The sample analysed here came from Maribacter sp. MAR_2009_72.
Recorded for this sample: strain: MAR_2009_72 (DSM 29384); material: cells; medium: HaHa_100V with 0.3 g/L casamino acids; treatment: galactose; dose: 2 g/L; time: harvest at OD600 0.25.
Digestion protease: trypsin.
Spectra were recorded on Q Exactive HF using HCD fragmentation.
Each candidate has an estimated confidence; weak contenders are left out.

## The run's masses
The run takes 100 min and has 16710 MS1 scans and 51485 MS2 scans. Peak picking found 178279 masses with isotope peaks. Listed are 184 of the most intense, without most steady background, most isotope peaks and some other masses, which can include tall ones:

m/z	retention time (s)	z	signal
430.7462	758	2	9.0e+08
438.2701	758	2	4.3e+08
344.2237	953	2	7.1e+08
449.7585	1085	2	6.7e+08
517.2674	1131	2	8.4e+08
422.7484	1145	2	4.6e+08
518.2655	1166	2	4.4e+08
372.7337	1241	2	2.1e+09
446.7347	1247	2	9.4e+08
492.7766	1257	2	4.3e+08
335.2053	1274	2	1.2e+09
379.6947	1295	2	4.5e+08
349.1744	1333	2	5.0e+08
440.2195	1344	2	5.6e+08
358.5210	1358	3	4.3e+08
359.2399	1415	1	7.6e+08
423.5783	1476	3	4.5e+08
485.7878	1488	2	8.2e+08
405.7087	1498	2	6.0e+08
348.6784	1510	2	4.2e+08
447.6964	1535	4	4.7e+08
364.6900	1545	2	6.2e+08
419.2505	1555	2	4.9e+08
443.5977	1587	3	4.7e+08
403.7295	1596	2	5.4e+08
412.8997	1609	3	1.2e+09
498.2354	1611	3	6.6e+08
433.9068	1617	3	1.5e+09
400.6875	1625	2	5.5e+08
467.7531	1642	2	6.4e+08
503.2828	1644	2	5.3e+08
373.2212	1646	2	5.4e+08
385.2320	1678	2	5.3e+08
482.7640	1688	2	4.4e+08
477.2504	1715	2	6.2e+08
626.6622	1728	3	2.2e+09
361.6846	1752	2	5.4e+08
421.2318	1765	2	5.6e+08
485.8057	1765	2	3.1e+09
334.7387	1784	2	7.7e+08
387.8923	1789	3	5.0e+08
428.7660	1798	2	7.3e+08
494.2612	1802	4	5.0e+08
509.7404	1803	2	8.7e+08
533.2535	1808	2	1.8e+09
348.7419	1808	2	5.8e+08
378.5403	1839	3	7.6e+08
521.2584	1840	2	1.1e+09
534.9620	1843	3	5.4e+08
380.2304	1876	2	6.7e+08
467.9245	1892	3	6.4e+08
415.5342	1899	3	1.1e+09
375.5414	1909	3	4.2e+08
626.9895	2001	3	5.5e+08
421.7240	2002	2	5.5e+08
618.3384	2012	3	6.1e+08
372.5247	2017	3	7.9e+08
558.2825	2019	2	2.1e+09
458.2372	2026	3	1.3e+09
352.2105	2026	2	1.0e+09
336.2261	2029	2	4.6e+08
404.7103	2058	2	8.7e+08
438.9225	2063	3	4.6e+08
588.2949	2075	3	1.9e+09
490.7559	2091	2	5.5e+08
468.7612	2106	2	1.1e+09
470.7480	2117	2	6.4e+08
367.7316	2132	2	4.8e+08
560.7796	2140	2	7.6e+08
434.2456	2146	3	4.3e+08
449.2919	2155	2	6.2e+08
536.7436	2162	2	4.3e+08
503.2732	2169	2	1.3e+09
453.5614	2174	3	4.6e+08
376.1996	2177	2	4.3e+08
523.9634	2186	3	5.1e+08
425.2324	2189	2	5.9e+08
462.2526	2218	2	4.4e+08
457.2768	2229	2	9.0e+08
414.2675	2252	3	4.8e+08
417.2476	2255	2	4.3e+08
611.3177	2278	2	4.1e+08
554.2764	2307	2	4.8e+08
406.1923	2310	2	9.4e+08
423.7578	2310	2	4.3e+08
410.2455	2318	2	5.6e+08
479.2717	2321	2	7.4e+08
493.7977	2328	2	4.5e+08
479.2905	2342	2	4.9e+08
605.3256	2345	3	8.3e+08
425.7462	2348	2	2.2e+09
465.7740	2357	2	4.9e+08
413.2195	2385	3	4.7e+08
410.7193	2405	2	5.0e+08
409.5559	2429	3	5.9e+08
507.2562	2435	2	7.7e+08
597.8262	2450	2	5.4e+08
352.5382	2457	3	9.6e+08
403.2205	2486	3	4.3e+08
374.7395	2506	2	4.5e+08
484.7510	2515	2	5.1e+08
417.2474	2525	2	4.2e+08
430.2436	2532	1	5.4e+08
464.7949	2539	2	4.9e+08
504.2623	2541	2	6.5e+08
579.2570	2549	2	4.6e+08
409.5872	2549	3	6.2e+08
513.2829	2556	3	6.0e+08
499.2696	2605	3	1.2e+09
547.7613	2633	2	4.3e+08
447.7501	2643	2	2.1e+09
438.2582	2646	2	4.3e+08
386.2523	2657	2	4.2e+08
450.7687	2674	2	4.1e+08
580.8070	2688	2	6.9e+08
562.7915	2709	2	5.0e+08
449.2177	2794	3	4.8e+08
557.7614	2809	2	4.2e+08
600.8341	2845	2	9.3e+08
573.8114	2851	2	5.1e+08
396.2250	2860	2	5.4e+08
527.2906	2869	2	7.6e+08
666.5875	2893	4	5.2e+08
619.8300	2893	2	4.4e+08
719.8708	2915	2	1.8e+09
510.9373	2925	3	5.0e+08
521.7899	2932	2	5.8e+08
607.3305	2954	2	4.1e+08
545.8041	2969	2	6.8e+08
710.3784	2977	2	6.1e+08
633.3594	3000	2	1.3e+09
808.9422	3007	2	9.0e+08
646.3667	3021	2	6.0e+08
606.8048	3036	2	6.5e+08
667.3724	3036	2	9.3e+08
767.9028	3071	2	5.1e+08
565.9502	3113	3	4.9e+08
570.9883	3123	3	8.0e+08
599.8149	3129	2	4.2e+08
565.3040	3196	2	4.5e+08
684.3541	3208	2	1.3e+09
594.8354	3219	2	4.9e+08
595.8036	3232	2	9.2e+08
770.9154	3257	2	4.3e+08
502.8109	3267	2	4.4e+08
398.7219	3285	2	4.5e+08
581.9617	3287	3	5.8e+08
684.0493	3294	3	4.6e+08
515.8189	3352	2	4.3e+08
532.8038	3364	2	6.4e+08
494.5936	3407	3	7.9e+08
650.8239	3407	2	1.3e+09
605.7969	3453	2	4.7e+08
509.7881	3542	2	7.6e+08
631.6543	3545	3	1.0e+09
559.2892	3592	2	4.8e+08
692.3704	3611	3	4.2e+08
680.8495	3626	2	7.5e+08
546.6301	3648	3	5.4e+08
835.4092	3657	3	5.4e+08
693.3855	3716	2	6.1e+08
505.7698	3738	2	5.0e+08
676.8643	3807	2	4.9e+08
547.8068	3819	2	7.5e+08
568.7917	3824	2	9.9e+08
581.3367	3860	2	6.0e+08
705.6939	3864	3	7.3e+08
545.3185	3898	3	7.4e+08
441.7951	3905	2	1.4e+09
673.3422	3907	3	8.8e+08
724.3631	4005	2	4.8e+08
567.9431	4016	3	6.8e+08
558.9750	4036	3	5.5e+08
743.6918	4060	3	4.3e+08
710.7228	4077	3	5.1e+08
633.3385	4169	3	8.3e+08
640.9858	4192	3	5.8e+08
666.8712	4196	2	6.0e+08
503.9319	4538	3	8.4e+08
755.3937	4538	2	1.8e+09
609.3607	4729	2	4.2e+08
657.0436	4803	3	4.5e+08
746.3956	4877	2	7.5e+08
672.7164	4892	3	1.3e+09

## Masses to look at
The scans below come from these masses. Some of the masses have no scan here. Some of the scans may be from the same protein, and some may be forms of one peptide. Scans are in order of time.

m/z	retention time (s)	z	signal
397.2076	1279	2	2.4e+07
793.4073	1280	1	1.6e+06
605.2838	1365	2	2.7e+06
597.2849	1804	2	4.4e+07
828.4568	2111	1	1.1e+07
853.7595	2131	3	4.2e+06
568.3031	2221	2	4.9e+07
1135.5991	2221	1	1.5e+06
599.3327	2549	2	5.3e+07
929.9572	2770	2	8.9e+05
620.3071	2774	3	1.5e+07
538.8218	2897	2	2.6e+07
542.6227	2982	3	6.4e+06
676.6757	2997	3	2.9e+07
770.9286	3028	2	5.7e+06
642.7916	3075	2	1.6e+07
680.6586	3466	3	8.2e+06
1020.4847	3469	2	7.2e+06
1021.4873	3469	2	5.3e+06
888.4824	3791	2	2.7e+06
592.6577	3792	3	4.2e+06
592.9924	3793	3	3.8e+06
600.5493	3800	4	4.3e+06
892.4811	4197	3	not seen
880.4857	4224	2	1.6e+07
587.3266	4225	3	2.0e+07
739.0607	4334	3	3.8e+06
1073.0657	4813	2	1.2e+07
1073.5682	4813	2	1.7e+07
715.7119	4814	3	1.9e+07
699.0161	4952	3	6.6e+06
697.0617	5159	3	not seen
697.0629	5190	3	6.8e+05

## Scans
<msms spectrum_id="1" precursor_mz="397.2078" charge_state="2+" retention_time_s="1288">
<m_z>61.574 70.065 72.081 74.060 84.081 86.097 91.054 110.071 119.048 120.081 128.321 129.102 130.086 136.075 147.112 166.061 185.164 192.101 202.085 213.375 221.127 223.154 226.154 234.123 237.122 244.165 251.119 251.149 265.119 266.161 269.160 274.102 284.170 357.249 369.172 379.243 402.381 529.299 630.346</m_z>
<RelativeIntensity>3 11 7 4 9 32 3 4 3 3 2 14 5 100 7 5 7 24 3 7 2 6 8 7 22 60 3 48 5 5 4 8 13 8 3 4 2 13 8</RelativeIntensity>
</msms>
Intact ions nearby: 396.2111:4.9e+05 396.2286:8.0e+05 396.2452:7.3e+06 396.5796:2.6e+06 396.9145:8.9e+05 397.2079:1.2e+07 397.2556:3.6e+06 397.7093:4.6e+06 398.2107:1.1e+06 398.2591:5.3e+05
Candidate sequences: {"YTGDIPK": "99%"}
Source protein: Inosine-5'-monophosphate dehydrogenase (guaB, A0ABY0ULX7, Maribacter dokdonensis)
Matched peaks: y1 at 147.112, y2 at 244.165, y3 at 357.249, y5 at 529.299, y6 at 630.346, b2 at 265.119, y1-H2O at 129.102, y1-NH3 at 130.086, y2-H2O at 226.154, a2 at 237.122, int(TGD) at 274.102, immonium P at 70.065, immonium T at 74.060, immonium K-NH3 at 84.081, immonium L/I at 86.097, immonium Y at 136.075

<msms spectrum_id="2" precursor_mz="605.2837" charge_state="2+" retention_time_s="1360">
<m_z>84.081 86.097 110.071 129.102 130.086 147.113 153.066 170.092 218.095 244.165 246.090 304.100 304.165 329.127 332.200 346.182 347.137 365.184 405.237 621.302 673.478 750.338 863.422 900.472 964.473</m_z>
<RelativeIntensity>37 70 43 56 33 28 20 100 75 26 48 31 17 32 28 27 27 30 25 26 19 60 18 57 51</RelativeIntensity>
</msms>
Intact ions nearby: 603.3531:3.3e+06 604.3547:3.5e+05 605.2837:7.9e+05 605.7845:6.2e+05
Candidate sequences: {"NMTIEQQAM(ox)K": "99%"}
Source protein: Inosine-5'-monophosphate dehydrogenase (guaB, A0ABY0ULX7, Maribacter dokdonensis)
Matched peaks: y1 at 147.113, y3 at 365.184, y5 at 621.302, y6 at 750.338, y7 at 863.422, y8 at 964.473, b2 at 246.090, b3 at 347.137, y1-H2O at 129.102, y1-NH3 at 130.086, y8-CH4SO at 900.472, b3-H2O at 329.127, a2 at 218.095, immonium K-NH3 at 84.081, immonium L/I at 86.097

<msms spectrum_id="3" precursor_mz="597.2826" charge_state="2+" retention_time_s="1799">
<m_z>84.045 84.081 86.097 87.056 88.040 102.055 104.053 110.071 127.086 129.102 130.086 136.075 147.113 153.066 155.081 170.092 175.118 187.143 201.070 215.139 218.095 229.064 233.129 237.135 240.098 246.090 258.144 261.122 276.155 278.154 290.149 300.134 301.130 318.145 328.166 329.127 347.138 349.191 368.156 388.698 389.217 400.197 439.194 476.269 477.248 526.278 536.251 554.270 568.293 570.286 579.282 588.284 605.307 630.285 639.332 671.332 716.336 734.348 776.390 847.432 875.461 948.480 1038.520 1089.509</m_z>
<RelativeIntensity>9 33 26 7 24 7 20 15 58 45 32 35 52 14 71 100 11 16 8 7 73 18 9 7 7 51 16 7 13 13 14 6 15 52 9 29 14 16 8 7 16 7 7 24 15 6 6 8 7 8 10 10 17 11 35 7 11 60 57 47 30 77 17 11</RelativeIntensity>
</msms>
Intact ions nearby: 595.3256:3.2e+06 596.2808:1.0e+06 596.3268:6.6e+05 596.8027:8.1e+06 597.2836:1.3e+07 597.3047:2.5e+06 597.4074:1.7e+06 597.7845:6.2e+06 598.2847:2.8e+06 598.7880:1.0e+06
Compared with scan 2, the neutral mass is about 16.00 Da lighter. The peaks in common include scan 2's b2, b3 and y1. Shifted by that mass: that scan's y3 to 349.191, y5 to 605.307, y6 to 734.348, y7 to 847.432, y8 to 948.480.
Candidate sequences: {"NMTIEQQAMK": "90%"}
Source protein: Inosine-5'-monophosphate dehydrogenase (guaB, A0ABY0ULX7, Maribacter dokdonensis)
Matched peaks: y1 at 147.113, y2 at 278.154, y3 at 349.191, y4 at 477.248, y5 at 605.307, y6 at 734.348, y7 at 847.432, y8 at 948.480, b2 at 246.090, b3 at 347.138, y1-H2O at 129.102, y1-NH3 at 130.086, y6-H2O at 716.336, b2-NH3 at 229.064, b3-H2O at 329.127, a1 at 87.056, a2 at 218.095, parent-H2O 2+ at 588.284, int(TI-CO) at 187.143, int(TI) at 215.139, immonium E-H2O at 84.045, immonium K-NH3 at 84.081, immonium L/I at 86.097, immonium E at 102.055, immonium M at 104.053
Likely also present: GPYVHYSLEK (2+, m/z 596.80): b2 at 155.081, y2 at 276.155, b3 at 318.145, y4 at 476.269, b5 at 554.270, y5 at 639.332, y6 at 776.390, y7 at 875.461, y8 at 1038.520

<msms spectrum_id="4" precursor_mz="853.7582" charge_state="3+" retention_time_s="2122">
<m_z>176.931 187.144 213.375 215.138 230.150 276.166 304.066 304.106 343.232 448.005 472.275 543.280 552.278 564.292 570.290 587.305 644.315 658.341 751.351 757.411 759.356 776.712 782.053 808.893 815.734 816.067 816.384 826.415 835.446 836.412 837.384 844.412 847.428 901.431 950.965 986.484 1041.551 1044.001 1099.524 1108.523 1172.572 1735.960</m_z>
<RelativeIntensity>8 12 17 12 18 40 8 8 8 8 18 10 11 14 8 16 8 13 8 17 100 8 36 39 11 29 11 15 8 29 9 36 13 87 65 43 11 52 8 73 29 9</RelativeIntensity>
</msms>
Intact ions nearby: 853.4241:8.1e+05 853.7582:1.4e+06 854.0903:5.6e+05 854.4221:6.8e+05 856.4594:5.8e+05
Candidate sequences: unknown

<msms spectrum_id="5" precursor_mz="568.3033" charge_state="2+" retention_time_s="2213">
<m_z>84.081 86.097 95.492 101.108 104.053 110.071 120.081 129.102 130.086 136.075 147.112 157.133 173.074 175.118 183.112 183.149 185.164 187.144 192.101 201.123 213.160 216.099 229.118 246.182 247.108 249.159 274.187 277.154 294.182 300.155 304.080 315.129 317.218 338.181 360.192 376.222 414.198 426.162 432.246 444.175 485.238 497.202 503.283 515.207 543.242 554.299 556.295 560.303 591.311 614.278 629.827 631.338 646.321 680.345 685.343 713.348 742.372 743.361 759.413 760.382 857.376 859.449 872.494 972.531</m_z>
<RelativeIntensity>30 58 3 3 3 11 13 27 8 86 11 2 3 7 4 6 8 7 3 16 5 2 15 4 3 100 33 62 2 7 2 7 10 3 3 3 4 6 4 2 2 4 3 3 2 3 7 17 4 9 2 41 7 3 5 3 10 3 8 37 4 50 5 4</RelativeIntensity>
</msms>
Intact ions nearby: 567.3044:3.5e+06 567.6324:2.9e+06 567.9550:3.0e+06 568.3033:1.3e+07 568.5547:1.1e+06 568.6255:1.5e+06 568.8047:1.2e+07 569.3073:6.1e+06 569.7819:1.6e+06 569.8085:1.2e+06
Candidate sequences: {"YLVEAGADAVK": "99%"}
Source protein: Inosine-5'-monophosphate dehydrogenase (guaB, A0ABY0ULX7, Maribacter dokdonensis)
Matched peaks: y1 at 147.112, y2 at 246.182, y3 at 317.218, y4 at 432.246, y5 at 503.283, y6 at 560.303, y7 at 631.338, y8 at 760.382, y9 at 859.449, y10 at 972.531, b2 at 277.154, b3 at 376.222, y1-H2O at 129.102, y1-NH3 at 130.086, y8-H2O at 742.372, y8-NH3 at 743.361, a2 at 249.159, int(LV-CO) at 185.164, int(VE-CO) at 201.123, int(LV) at 213.160, int(VE) at 229.118, int(VEA) at 300.155, int(AGAD) at 315.129, immonium K-NH3 at 84.081, immonium L/I at 86.097, immonium K at 101.108, immonium Y at 136.075

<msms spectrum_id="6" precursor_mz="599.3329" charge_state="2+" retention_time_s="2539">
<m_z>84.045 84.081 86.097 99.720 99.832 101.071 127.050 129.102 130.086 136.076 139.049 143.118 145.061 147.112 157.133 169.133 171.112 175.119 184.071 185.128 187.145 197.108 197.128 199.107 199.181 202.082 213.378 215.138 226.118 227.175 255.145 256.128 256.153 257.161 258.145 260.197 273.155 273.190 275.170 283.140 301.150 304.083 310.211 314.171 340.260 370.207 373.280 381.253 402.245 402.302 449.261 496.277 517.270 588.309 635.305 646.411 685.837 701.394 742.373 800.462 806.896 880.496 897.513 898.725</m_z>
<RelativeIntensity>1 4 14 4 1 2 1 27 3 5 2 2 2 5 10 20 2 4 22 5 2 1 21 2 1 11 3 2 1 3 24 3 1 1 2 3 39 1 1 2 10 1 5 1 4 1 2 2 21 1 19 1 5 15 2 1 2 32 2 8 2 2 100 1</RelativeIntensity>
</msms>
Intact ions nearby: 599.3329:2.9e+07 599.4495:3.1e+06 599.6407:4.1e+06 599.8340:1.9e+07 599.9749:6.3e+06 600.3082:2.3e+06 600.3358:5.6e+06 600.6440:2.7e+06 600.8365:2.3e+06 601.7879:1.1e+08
Candidate sequences: {"GSGVPVIADGGIR": "99%"}
Source protein: Inosine-5'-monophosphate dehydrogenase (guaB, A0ABY0ULX7, Maribacter dokdonensis)
Matched peaks: y1 at 175.119, y4 at 402.245, y5 at 517.270, y6 at 588.309, y7 at 701.394, y8 at 800.462, y9 at 897.513, y9 2+ at 449.261, b2 at 145.061, b3 at 202.082, b4 at 301.150, b2-H2O at 127.050, b3-H2O at 184.071, b4-H2O at 283.140, a4 at 273.155, int(GI-CO) at 143.118, int(IA-CO) at 157.133, int(VP-CO) at 169.133, int(GI) at 171.112, int(IA) at 185.128, int(VP) at 197.128, int(PVI) at 310.211, int(PVIAD) at 496.277, immonium L/I at 86.097

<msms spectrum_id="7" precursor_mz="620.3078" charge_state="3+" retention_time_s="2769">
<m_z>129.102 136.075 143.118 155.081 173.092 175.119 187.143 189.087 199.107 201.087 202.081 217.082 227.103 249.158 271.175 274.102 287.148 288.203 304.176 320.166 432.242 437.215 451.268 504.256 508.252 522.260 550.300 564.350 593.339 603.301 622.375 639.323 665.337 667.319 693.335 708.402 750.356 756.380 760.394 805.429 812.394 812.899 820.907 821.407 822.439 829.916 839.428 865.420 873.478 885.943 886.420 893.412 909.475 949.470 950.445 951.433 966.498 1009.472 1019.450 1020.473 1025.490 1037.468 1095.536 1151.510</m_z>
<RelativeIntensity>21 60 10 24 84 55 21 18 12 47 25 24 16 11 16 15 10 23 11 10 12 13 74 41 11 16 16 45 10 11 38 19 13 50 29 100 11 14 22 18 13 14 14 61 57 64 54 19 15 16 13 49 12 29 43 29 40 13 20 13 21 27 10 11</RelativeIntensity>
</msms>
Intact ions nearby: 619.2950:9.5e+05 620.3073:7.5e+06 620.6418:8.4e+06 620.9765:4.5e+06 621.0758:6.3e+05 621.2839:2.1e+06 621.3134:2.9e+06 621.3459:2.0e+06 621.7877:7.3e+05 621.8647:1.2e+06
Candidate sequences: {"AEFRYPEGSNSGLYLR": "99%"}
Matched peaks: y1 at 175.119, y2 at 288.203, y3 at 451.268, y4 at 564.350, y6 at 708.402, y7 at 822.439, y8 at 909.475, y9 at 966.498, y10 at 1095.536, y13 2+ at 756.380, y14 2+ at 829.916, b2 at 201.087, b4 at 504.256, b5 at 667.319, b7 at 893.412, b9 at 1037.468, b10 at 1151.510, y2-NH3 at 271.175, y9-NH3 at 949.470, y14-H2O 2+ at 820.907, y14-NH3 2+ at 821.407, b9-H2O at 1019.450, a2 at 173.092, a5 at 639.323, a7 at 865.420, a9 at 1009.472, int(PE-CO) at 199.107, int(SN) at 202.081, int(PE) at 227.103, int(EGS) at 274.102, int(FR) at 304.176, immonium Y at 136.075

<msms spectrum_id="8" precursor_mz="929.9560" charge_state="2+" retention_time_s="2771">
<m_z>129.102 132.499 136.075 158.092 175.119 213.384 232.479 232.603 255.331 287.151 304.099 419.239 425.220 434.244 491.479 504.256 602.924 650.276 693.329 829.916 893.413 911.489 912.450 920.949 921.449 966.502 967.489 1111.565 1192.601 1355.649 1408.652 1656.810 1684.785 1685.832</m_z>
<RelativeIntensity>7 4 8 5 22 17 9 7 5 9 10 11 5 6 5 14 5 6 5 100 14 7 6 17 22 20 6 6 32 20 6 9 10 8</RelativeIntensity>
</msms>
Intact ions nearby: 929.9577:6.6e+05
The same neutral mass as scan 7, at another charge and at about the same time. Recurring here: that scan's b4, b7, y1, y9 and y14 2+.
Candidate sequences: {"AEFRYPEGSNSGLYLR": "90%"}
Matched peaks: y1 at 175.119, y9 at 966.502, y11 at 1192.601, y12 at 1355.649, y14 2+ at 829.916, b4 at 504.256, b7 at 893.413, b13 at 1408.652, b15 at 1684.785, y1-NH3 at 158.092, y3-NH3 at 434.244, a15 at 1656.810, parent-H2O 2+ at 920.949, parent-NH3 2+ at 921.449, immonium Y at 136.075

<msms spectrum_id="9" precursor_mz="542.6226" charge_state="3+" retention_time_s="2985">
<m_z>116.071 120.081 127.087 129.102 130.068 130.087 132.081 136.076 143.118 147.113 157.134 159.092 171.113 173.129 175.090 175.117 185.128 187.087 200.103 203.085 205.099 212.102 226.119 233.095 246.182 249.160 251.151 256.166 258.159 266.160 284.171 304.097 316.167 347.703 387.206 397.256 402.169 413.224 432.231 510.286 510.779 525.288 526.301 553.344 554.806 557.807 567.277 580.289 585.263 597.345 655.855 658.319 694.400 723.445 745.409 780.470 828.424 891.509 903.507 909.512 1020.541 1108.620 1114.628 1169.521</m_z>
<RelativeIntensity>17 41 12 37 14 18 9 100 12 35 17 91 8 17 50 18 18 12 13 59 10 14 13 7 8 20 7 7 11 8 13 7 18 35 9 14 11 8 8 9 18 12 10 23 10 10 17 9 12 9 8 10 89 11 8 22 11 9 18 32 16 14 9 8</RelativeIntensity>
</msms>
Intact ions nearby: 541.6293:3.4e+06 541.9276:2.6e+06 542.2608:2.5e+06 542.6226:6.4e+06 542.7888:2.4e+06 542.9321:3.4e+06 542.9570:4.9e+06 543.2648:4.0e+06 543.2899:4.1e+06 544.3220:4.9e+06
Candidate sequences: {"MAIAMAQEGGIGVLHK": "99%"}
Source protein: Inosine-5'-monophosphate dehydrogenase (guaB, A0ABY0ULX7, Maribacter dokdonensis)
Matched peaks: y1 at 147.113, y2 at 284.171, y3 at 397.256, y5 at 553.344, y7 at 723.445, y8 at 780.470, y9 at 909.512, y11 at 1108.620, y11 2+ at 554.806, y13 2+ at 655.855, b2 at 203.085, b3 at 316.167, b4 at 387.206, y1-H2O at 129.102, y1-NH3 at 130.087, y2-H2O at 266.160, y9-H2O at 891.509, y10-NH3 at 1020.541, y10-H2O 2+ at 510.286, y10-NH3 2+ at 510.779, a2 at 175.090, int(AIA) at 256.166

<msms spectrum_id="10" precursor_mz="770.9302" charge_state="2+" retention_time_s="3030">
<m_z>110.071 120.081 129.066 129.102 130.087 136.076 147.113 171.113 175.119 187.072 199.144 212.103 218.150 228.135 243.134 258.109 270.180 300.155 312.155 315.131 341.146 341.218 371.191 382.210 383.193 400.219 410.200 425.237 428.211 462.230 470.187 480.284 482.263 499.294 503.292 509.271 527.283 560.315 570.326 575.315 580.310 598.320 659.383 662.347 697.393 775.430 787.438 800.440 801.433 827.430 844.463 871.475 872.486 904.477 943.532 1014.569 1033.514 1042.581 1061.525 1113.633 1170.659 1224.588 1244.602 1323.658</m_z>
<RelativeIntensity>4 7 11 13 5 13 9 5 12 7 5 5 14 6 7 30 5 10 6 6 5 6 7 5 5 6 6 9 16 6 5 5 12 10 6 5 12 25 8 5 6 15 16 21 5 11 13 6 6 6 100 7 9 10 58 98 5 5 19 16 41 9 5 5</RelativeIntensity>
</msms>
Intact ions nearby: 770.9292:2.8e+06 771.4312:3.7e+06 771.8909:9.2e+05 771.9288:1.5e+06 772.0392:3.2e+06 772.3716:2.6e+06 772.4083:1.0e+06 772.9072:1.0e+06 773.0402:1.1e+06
Candidate sequences: {"AGELGVAVGQVGSQLR": "90%"}
Matched peaks: y1 at 175.119, y4 at 503.292, y5 at 560.315, y6 at 659.383, y7 at 787.438, y8 at 844.463, y9 at 943.532, y10 at 1014.569, y11 at 1113.633, y12 at 1170.659, b2 at 129.066, b3 at 258.109, b4 at 371.191, b5 at 428.211, b6 at 527.283, b7 at 598.320, b8 at 697.393, y8-NH3 at 827.430, b5-H2O at 410.200, b6-H2O at 509.271, b7-H2O at 580.310, a5 at 400.219, a7 at 570.326, int(LG) at 171.113, int(GE) at 187.072, int(QV) at 228.135, int(EL) at 243.134, int(LGV) at 270.180, int(GEL) at 300.155, int(LGVA) at 341.218

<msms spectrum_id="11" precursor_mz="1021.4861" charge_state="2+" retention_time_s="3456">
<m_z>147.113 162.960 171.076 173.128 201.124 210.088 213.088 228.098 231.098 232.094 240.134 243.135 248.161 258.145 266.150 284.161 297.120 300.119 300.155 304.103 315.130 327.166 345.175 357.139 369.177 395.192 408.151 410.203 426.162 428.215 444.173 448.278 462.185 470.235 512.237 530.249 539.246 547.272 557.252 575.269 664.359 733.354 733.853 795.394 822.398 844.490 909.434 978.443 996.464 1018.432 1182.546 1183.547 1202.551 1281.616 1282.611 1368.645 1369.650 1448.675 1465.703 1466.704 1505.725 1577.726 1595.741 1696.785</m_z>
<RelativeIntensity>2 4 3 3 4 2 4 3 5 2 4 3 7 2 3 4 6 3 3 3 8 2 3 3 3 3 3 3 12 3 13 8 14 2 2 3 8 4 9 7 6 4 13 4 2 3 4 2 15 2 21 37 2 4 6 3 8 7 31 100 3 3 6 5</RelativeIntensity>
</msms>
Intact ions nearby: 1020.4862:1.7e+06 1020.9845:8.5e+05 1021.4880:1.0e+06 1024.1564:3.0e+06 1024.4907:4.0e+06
Candidate sequences: {"ISGSTEPSVWSNMSESLTK selected as M+2": "99%"}
Matched peaks: y1 at 147.113, y2 at 248.161, y4 at 448.278, y6 at 664.359, y7 at 795.394, y8 at 909.434, y9 at 996.464, y10 at 1182.546, y11 at 1281.616, y12 at 1368.645, y13 at 1465.703, y13 2+ at 733.354, b2 at 201.124, b3 at 258.145, b4 at 345.175, b6 at 575.269, y13-NH3 at 1448.675, y14-NH3 at 1577.726, b3-H2O at 240.134, b4-H2O at 327.166, b5-H2O at 428.215, b6-H2O at 557.252, a2 at 173.128, a6 at 547.272, int(SGS) at 232.094, int(PSV-H2O) at 266.150, int(PSV) at 284.161, y13 2+ 13C at 733.853, y10 13C at 1183.547, y11 13C at 1282.611, y12 13C at 1369.650, y13 13C at 1466.704

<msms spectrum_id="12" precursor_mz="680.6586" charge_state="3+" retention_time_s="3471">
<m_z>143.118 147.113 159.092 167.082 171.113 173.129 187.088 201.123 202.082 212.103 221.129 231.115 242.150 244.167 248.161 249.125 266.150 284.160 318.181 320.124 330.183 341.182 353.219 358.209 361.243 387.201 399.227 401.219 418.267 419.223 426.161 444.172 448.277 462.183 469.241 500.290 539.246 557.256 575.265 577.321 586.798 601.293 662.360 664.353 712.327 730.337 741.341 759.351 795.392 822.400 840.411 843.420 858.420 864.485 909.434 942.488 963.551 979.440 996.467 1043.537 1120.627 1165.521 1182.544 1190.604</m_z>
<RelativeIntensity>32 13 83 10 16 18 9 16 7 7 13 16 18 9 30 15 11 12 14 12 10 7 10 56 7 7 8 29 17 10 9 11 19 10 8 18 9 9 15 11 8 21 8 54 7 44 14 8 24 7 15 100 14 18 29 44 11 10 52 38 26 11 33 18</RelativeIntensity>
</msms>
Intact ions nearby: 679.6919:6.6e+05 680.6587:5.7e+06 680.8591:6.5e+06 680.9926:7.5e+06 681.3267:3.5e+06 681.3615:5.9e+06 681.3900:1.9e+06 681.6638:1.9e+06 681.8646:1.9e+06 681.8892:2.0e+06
Candidate sequences: {"ISGSTEPSVWSNMSESLTK": "99%"}
Matched peaks: y1 at 147.113, y2 at 248.161, y3 at 361.243, y4 at 448.277, y5 at 577.321, y6 at 664.353, y7 at 795.392, y8 at 909.434, y9 at 996.467, y10 at 1182.544, b2 at 201.123, b6 at 575.265, b8 at 759.351, b9 at 858.420, y9-NH3 at 979.440, y10-NH3 at 1165.521, b6-H2O at 557.256, b8-H2O at 741.341, b9-H2O at 840.411, a2 at 173.129, int(PSV-H2O) at 266.150, int(PSV) at 284.160, immonium W at 159.092
Likely also present: GIFTVLENEPNK (2+, m/z 680.86): b2 at 171.113, b3 at 318.181, y3 at 358.209, y5 at 601.293, y6 at 730.337, y7 at 843.420, y8 at 942.488, y9 at 1043.537, y10 at 1190.604

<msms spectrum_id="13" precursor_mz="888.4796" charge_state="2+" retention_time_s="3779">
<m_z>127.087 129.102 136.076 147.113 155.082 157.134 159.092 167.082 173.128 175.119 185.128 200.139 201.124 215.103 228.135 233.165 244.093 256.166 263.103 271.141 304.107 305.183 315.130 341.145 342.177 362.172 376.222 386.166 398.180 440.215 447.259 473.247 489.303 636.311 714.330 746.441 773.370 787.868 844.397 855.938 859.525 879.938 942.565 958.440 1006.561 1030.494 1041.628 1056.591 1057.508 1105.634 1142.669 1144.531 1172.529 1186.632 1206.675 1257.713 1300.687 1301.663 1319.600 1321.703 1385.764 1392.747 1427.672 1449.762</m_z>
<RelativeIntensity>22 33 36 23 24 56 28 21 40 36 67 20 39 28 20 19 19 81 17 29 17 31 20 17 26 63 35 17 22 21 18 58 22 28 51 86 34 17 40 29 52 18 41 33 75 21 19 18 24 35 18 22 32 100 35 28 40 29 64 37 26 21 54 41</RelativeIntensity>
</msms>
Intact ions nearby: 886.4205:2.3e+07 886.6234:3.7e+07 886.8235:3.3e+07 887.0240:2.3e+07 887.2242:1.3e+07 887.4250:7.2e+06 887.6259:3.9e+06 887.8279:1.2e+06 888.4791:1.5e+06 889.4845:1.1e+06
Candidate sequences: {"AIAAGADTVM(ox)LGSLLAGTK": "99%"}
Source protein: Inosine-5'-monophosphate dehydrogenase (guaB, A0ABY0ULX7, Maribacter dokdonensis)
Matched peaks: y1 at 147.113, y3 at 305.183, y4 at 376.222, y5 at 489.303, y8 at 746.441, y9 at 859.525, y10 at 1006.561, y11 at 1105.634, y12 at 1206.675, y13 at 1321.703, y14 at 1392.747, y15 at 1449.762, b2 at 185.128, b3 at 256.166, y1-H2O at 129.102, y10-CH4SO at 942.565, y11-CH4SO at 1041.628, y13-CH4SO at 1257.713, y15-CH4SO at 1385.764, a2 at 157.134, int(GAD) at 244.093, int(AAGA) at 271.141, int(AGAD) at 315.130

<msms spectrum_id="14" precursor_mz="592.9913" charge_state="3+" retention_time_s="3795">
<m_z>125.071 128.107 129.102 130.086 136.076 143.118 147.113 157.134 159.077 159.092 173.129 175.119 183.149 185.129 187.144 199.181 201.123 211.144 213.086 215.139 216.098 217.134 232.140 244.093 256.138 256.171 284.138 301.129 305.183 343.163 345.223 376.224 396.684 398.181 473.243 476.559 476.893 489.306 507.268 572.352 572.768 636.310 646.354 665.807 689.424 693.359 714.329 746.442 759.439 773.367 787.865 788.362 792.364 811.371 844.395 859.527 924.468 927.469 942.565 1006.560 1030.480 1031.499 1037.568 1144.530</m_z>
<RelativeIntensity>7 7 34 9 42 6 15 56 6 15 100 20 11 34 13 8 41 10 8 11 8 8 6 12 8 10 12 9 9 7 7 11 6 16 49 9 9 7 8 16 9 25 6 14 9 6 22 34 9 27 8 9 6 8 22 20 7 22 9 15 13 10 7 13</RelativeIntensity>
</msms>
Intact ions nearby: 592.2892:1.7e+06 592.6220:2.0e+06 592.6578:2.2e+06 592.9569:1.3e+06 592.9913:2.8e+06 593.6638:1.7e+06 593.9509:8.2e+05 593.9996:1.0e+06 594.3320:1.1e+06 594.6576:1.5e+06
Candidate sequences: {"AIAAGADTVM(ox)LGSLLAGTK selected as M+1": "99%"}
Source protein: Inosine-5'-monophosphate dehydrogenase (guaB, A0ABY0ULX7, Maribacter dokdonensis)
Matched peaks: y1 at 147.113, y3 at 305.183, y4 at 376.224, y5 at 489.306, y7 at 689.424, y8 at 746.442, y9 at 859.527, y10 at 1006.560, b2 at 185.129, y1-H2O at 129.102, y1-NH3 at 130.086, y10-CH4SO at 942.565, a2 at 157.134, int(GAD) at 244.093

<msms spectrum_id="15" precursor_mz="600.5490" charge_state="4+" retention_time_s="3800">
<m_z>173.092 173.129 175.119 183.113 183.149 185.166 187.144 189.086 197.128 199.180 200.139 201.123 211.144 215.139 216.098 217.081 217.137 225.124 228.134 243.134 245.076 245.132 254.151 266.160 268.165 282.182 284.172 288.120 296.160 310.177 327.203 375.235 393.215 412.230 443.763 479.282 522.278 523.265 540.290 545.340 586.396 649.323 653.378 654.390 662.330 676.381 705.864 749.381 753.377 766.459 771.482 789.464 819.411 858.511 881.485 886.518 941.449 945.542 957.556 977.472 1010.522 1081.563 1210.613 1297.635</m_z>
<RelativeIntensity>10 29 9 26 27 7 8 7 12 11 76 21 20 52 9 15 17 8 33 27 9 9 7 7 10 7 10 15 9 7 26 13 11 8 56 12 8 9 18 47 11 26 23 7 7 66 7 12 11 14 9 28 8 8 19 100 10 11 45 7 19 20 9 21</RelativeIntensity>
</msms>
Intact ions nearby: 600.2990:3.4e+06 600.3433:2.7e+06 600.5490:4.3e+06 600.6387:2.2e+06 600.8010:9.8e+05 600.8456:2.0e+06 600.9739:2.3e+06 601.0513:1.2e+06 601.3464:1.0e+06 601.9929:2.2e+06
Candidate sequences: {"NLVTADEGTSLSEAEDILQQHK selected as M+1": "99%"}
Source protein: Inosine-5'-monophosphate dehydrogenase (guaB, A0ABY0ULX7, Maribacter dokdonensis)
Matched peaks: y2 at 284.172, y3 at 412.230, y4 at 540.290, y5 at 653.378, y6 at 766.459, y7 at 881.485, y8 at 1010.522, y9 at 1081.563, y10 at 1210.613, y11 at 1297.635, y11 2+ at 649.323, y12 2+ at 705.864, y13 2+ at 749.381, b2 at 228.134, b3 at 327.203, y2-H2O at 266.160, y4-H2O at 522.278, y4-NH3 at 523.265, y15-H2O 2+ at 819.411, y17-H2O 2+ at 941.449, b3-NH3 at 310.177, a2 at 200.139, int(TAD) at 288.120

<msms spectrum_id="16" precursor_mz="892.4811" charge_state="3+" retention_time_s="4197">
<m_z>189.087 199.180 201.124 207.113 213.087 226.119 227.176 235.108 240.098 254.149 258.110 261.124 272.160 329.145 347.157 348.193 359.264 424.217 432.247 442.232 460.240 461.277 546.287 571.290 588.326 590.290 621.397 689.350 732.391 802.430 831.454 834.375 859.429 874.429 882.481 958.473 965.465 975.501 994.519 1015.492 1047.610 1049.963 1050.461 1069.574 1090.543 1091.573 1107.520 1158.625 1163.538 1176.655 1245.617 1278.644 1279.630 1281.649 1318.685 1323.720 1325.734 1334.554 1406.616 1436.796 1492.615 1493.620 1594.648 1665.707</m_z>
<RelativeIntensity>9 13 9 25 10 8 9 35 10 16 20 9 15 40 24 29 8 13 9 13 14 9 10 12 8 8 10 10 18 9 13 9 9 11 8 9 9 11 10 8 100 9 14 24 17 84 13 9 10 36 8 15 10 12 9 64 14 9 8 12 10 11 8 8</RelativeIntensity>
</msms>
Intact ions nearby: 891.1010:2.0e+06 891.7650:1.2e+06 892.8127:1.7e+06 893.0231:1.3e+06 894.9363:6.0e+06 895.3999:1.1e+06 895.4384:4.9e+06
Candidate sequences: not identified
Part of the spectrum fits: STSALFEPTLDYVIVK (2+, m/z 891.98): b2 at 189.087, b4 at 347.157, y3 at 359.264, b5 at 460.240, y5 at 621.397, y9 at 1047.610, y10 at 1176.655, y11 at 1323.720, y12 at 1436.796

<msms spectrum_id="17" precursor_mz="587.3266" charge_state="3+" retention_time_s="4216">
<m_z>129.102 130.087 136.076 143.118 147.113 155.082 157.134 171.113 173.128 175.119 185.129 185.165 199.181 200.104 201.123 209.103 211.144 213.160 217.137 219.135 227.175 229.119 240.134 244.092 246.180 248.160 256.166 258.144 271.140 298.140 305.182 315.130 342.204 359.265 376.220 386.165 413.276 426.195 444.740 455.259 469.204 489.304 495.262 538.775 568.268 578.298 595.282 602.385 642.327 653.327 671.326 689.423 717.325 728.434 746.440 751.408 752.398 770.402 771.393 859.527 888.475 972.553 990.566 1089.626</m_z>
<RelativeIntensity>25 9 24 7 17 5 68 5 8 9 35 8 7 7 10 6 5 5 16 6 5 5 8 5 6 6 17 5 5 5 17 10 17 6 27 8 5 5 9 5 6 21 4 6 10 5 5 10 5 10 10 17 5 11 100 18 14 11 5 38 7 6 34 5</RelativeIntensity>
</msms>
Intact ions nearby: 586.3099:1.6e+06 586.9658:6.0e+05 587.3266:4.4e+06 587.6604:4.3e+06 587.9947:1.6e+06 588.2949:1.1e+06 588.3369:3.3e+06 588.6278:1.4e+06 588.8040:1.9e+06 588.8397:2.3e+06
Relative to scan 13, this peptide measures about 15.99 Da lighter. Recurring here: scan 13's b2, b3, y1, y3, y4, y5, y8 and y9. Shifted by that mass: that scan's y10 to 990.566, y11 to 1089.626.
Candidate sequences: {"AIAAGADTVMLGSLLAGTK": "99%"}
Source protein: Inosine-5'-monophosphate dehydrogenase (guaB, A0ABY0ULX7, Maribacter dokdonensis)
Matched peaks: y1 at 147.113, y2 at 248.160, y3 at 305.182, y4 at 376.220, y5 at 489.304, y6 at 602.385, y7 at 689.423, y8 at 746.440, y9 at 859.527, y10 at 990.566, y11 at 1089.626, b2 at 185.129, b3 at 256.166, b6 at 455.259, b9 at 770.402, y1-H2O at 129.102, y1-NH3 at 130.087, y8-H2O at 728.434, y10-H2O at 972.553, b8-H2O at 653.327, b9-H2O at 752.398, a2 at 157.134, int(LG-CO) at 143.118, int(LG) at 171.113, int(TV-CO) at 173.128, int(LL-CO) at 199.181, int(AAG) at 200.104, int(TV) at 201.123, int(LL) at 227.175, int(LGS-H2O) at 240.134, int(GAD) at 244.092, int(LGS) at 258.144, int(AAGA) at 271.140, int(AGAD) at 315.130

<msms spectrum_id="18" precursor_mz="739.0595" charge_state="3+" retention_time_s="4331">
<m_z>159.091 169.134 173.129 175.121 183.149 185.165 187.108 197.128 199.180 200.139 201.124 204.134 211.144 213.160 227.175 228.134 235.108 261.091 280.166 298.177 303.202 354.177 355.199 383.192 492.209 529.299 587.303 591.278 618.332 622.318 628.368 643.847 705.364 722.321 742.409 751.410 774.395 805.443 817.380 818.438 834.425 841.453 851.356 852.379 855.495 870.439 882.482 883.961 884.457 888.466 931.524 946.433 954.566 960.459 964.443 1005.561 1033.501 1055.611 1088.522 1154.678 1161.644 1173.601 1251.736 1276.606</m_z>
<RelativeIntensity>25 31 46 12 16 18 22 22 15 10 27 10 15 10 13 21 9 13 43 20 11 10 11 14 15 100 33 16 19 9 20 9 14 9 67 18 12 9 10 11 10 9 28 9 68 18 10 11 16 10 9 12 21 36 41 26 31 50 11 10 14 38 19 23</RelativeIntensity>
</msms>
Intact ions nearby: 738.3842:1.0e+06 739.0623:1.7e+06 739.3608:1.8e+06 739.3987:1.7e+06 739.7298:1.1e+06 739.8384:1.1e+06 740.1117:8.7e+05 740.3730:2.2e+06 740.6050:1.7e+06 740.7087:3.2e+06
Candidate sequences: {"FSEQVMEIPVTVINVPEGVK": "99%"}
Matched peaks: y3 at 303.202, y5 at 529.299, y6 at 628.368, y7 at 742.409, y8 at 855.495, y9 at 954.566, y10 at 1055.611, y11 at 1154.678, y12 at 1251.736, b2 at 235.108, b4 at 492.209, b5 at 591.278, b6 at 722.321, b7 at 851.356, b8 at 964.443, b8-H2O at 946.433, int(PVT-H2O) at 280.166, int(PVT) at 298.177, int(VPEG) at 383.192

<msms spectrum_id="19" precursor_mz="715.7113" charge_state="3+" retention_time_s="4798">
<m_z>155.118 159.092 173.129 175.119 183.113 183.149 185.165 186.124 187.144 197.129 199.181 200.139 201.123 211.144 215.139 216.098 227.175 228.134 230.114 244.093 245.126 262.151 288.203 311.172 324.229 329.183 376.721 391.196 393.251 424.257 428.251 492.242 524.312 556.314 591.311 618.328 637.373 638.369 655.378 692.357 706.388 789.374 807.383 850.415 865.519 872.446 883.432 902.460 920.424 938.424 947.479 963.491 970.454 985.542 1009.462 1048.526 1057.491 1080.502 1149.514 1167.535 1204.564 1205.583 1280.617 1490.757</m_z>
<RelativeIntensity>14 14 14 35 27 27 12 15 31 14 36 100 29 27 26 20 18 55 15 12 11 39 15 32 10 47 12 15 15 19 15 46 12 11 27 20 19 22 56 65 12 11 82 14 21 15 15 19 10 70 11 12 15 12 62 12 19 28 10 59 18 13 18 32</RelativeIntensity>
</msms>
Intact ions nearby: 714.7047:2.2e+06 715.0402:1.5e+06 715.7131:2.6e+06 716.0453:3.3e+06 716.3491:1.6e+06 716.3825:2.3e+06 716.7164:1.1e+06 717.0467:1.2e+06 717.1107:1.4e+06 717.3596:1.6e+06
Candidate sequences: {"NITINVPIISAAMDTVTESR": "99%"}
Source protein: Inosine-5'-monophosphate dehydrogenase (guaB, A0ABY0ULX7, Maribacter dokdonensis)
Matched peaks: y1 at 175.119, y2 at 262.151, y3 at 391.196, y4 at 492.242, y5 at 591.311, y6 at 692.357, y7 at 807.383, y8 at 938.424, y9 at 1009.462, y10 at 1080.502, y11 at 1167.535, y12 at 1280.617, y14 at 1490.757, b2 at 228.134, b3 at 329.183, b5 at 556.314, b6 at 655.378, b8 at 865.519, y2-NH3 at 245.126, y7-H2O at 789.374, y8-H2O at 920.424, y11-H2O at 1149.514, b3-H2O at 311.172, b4-H2O at 424.257, b6-H2O at 637.373, a2 at 200.139, int(IS-CO) at 173.129, int(IS-H2O) at 183.113, int(PI-CO) at 183.149, int(IT-CO) at 187.144, int(VP) at 197.129, int(II-CO) at 199.181, int(IS) at 201.123, int(PI) at 211.144, int(IT) at 215.139, int(II) at 227.175, int(SAA) at 230.114, int(PII) at 324.229, int(TINV) at 428.251

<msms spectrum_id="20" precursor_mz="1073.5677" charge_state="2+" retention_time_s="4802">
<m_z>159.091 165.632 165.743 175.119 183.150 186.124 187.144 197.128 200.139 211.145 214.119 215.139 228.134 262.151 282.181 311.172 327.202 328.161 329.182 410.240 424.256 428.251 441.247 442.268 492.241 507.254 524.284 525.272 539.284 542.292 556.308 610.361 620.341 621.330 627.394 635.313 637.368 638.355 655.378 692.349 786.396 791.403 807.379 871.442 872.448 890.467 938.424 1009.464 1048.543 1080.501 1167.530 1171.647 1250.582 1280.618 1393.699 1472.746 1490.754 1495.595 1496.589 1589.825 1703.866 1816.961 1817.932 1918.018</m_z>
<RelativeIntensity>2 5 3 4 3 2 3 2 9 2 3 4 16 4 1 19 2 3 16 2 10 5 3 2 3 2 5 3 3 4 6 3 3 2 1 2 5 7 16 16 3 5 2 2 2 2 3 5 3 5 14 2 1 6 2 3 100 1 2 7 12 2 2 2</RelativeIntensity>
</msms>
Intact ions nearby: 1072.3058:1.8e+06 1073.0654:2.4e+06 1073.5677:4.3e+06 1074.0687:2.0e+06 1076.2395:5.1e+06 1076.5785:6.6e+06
Candidate sequences: {"NITINVPIISAAMDTVTESR selected as M+1": "99%"}
Source protein: Inosine-5'-monophosphate dehydrogenase (guaB, A0ABY0ULX7, Maribacter dokdonensis)
Matched peaks: y1 at 175.119, y2 at 262.151, y4 at 492.241, y7 at 807.379, y8 at 938.424, y9 at 1009.464, y10 at 1080.501, y11 at 1167.530, y12 at 1280.618, y13 at 1393.699, y14 at 1490.754, y15 at 1589.825, y16 at 1703.866, y17 at 1816.961, b2 at 228.134, b3 at 329.182, b4 at 442.268, b5 at 556.308, b6 at 655.378, y14-H2O at 1472.746, b3-H2O at 311.172, b4-H2O at 424.256, b5-NH3 at 539.284, b6-H2O at 637.368, b6-NH3 at 638.355, a2 at 200.139, int(PI-CO) at 183.150, int(NV-CO) at 186.124, int(IT-CO) at 187.144, int(VP) at 197.128, int(PI) at 211.145, int(NV) at 214.119, int(IT) at 215.139, int(INV) at 327.202, int(TINV) at 428.251

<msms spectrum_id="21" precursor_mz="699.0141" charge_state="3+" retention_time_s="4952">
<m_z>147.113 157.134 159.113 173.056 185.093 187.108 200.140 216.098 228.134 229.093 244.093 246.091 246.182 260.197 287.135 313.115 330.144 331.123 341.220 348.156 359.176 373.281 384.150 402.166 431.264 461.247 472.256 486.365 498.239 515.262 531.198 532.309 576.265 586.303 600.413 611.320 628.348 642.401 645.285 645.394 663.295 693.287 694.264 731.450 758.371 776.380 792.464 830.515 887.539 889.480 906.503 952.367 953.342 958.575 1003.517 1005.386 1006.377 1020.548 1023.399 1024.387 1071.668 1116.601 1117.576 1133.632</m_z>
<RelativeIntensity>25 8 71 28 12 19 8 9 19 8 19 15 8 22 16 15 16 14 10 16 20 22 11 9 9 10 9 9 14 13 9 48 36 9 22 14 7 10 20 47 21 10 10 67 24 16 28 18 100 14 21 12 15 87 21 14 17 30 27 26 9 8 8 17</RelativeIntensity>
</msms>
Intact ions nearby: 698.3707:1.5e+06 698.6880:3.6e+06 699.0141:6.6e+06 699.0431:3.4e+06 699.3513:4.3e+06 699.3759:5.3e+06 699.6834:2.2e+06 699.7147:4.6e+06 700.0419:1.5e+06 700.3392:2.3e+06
Candidate sequences: none found
Part of the spectrum fits: DGASAQYGSDAIAGVMNIILK (3+, m/z 698.69): y1 at 147.113, b2 at 173.056, b3 at 244.093, y2 at 260.197, b4 at 331.123, y3 at 373.281, y4 at 486.365, b7 at 693.287, y6 at 731.450, y7 at 830.515, y8 at 887.539, b10 at 952.367, y9 at 958.575, b11 at 1023.399

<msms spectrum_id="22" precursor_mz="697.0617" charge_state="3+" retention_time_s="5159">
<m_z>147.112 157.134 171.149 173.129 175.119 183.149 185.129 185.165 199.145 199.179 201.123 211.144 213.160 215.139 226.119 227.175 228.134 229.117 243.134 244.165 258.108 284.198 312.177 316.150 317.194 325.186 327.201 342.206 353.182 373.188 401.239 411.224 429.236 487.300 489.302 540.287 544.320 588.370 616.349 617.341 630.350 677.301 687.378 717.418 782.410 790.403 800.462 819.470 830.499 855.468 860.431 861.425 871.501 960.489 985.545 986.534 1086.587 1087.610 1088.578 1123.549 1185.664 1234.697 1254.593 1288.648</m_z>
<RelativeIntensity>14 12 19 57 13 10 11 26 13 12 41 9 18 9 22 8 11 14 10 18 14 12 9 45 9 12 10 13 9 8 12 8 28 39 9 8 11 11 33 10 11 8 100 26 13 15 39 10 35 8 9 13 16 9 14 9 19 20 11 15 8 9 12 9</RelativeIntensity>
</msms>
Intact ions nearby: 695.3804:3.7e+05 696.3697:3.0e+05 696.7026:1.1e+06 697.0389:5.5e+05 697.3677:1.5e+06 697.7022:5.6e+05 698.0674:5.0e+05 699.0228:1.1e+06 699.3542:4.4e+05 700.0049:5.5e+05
Candidate sequences: {"VVAGVGFPQFSAVLEVSAAIK": "99%"}
Source protein: Inosine-5'-monophosphate dehydrogenase (guaB, A0ABY0ULX7, Maribacter dokdonensis)
Matched peaks: y1 at 147.112, y5 at 489.302, y6 at 588.370, y7 at 717.418, y8 at 830.499, y11 2+ at 544.320, y12 at 1234.697, b2 at 199.145, b4 at 327.201, b7 at 630.350, b9 at 855.468, y20-H2O 2+ at 986.534, a2 at 171.149
Likely also present: SIDIIMTEVTNAIAEGLAAR (3+, m/z 696.70): y1 at 175.119, b2 at 201.123, b3 at 316.150, y3 at 317.194, b4 at 429.236, y5 at 487.300, y7 at 687.378, y8 at 800.462, y9 at 871.501, y10 at 985.545, y11 at 1086.587, y12 at 1185.664, b12 at 1288.648

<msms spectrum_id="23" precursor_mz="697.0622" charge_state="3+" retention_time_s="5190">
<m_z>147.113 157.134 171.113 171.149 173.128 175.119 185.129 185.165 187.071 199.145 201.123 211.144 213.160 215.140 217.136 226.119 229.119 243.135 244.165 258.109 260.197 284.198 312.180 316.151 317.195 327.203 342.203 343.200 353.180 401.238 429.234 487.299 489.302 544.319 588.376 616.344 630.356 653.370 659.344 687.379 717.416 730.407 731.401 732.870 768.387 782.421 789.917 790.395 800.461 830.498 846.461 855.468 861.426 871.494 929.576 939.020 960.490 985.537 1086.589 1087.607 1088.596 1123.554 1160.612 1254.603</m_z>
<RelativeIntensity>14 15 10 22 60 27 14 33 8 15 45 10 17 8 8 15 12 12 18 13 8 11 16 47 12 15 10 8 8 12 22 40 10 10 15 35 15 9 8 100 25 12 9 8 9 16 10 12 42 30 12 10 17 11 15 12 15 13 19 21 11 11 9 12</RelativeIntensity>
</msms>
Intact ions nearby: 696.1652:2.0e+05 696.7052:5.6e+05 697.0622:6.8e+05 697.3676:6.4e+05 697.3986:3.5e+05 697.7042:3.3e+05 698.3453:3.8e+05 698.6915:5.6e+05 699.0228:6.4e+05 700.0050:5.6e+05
The same precursor as scan 22. The peaks in common include that scan's b7, b9, y1, y5, y6, y7, y8 and y11 2+.
Candidate sequences: {"VVAGVGFPQFSAVLEVSAAIK": "99%"}
Source protein: Inosine-5'-monophosphate dehydrogenase (guaB, A0ABY0ULX7, Maribacter dokdonensis)
Matched peaks: y1 at 147.113, y2 at 260.197, y5 at 489.302, y6 at 588.376, y7 at 717.416, y8 at 830.498, y9 at 929.576, y11 2+ at 544.319, y14 2+ at 730.407, b2 at 199.145, b4 at 327.203, b7 at 630.356, b9 at 855.468, b12 at 1160.612, a2 at 171.149

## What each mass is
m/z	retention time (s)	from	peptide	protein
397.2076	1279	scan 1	YTGDIPK	guaB
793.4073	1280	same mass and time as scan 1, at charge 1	YTGDIPK	guaB
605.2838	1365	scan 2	NMTIEQQAM(ox)K	guaB
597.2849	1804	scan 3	NMTIEQQAMK	guaB
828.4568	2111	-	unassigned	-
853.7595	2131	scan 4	unassigned	-
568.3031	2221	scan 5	YLVEAGADAVK	guaB
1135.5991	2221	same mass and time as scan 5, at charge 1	YLVEAGADAVK	guaB
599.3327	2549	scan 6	GSGVPVIADGGIR	guaB
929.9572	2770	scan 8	AEFRYPEGSNSGLYLR	-
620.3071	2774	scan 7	AEFRYPEGSNSGLYLR	-
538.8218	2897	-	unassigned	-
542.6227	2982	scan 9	MAIAMAQEGGIGVLHK	guaB
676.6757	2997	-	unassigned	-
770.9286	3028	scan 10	AGELGVAVGQVGSQLR	-
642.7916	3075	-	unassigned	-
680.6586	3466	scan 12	ISGSTEPSVWSNMSESLTK	-
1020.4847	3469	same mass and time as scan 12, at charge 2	ISGSTEPSVWSNMSESLTK	-
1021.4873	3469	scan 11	ISGSTEPSVWSNMSESLTK selected as M+2	-
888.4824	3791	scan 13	AIAAGADTVM(ox)LGSLLAGTK	guaB
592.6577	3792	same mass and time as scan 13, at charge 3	AIAAGADTVM(ox)LGSLLAGTK	guaB
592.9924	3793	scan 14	AIAAGADTVM(ox)LGSLLAGTK selected as M+1	guaB
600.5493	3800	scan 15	NLVTADEGTSLSEAEDILQQHK selected as M+1	guaB
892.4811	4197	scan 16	unassigned	-
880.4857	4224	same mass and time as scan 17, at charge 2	AIAAGADTVMLGSLLAGTK	guaB
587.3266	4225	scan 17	AIAAGADTVMLGSLLAGTK	guaB
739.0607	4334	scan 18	FSEQVMEIPVTVINVPEGVK	-
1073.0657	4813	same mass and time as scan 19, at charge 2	NITINVPIISAAMDTVTESR	guaB
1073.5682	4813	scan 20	NITINVPIISAAMDTVTESR selected as M+1	guaB
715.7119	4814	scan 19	NITINVPIISAAMDTVTESR	guaB
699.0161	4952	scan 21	unassigned	-
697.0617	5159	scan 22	VVAGVGFPQFSAVLEVSAAIK	guaB
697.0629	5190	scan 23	VVAGVGFPQFSAVLEVSAAIK	guaB

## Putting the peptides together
- Scans 1, 2, 3, 5, 6, 9, 13, 14, 15, 17, 19, 20, 22 and 23: 9 peptides of Inosine-5'-monophosphate dehydrogenase (guaB, A0ABY0ULX7, Maribacter dokdonensis). These scans cover residues 41-86, 161-182, 289-299 and 312-371 of its 490 residues.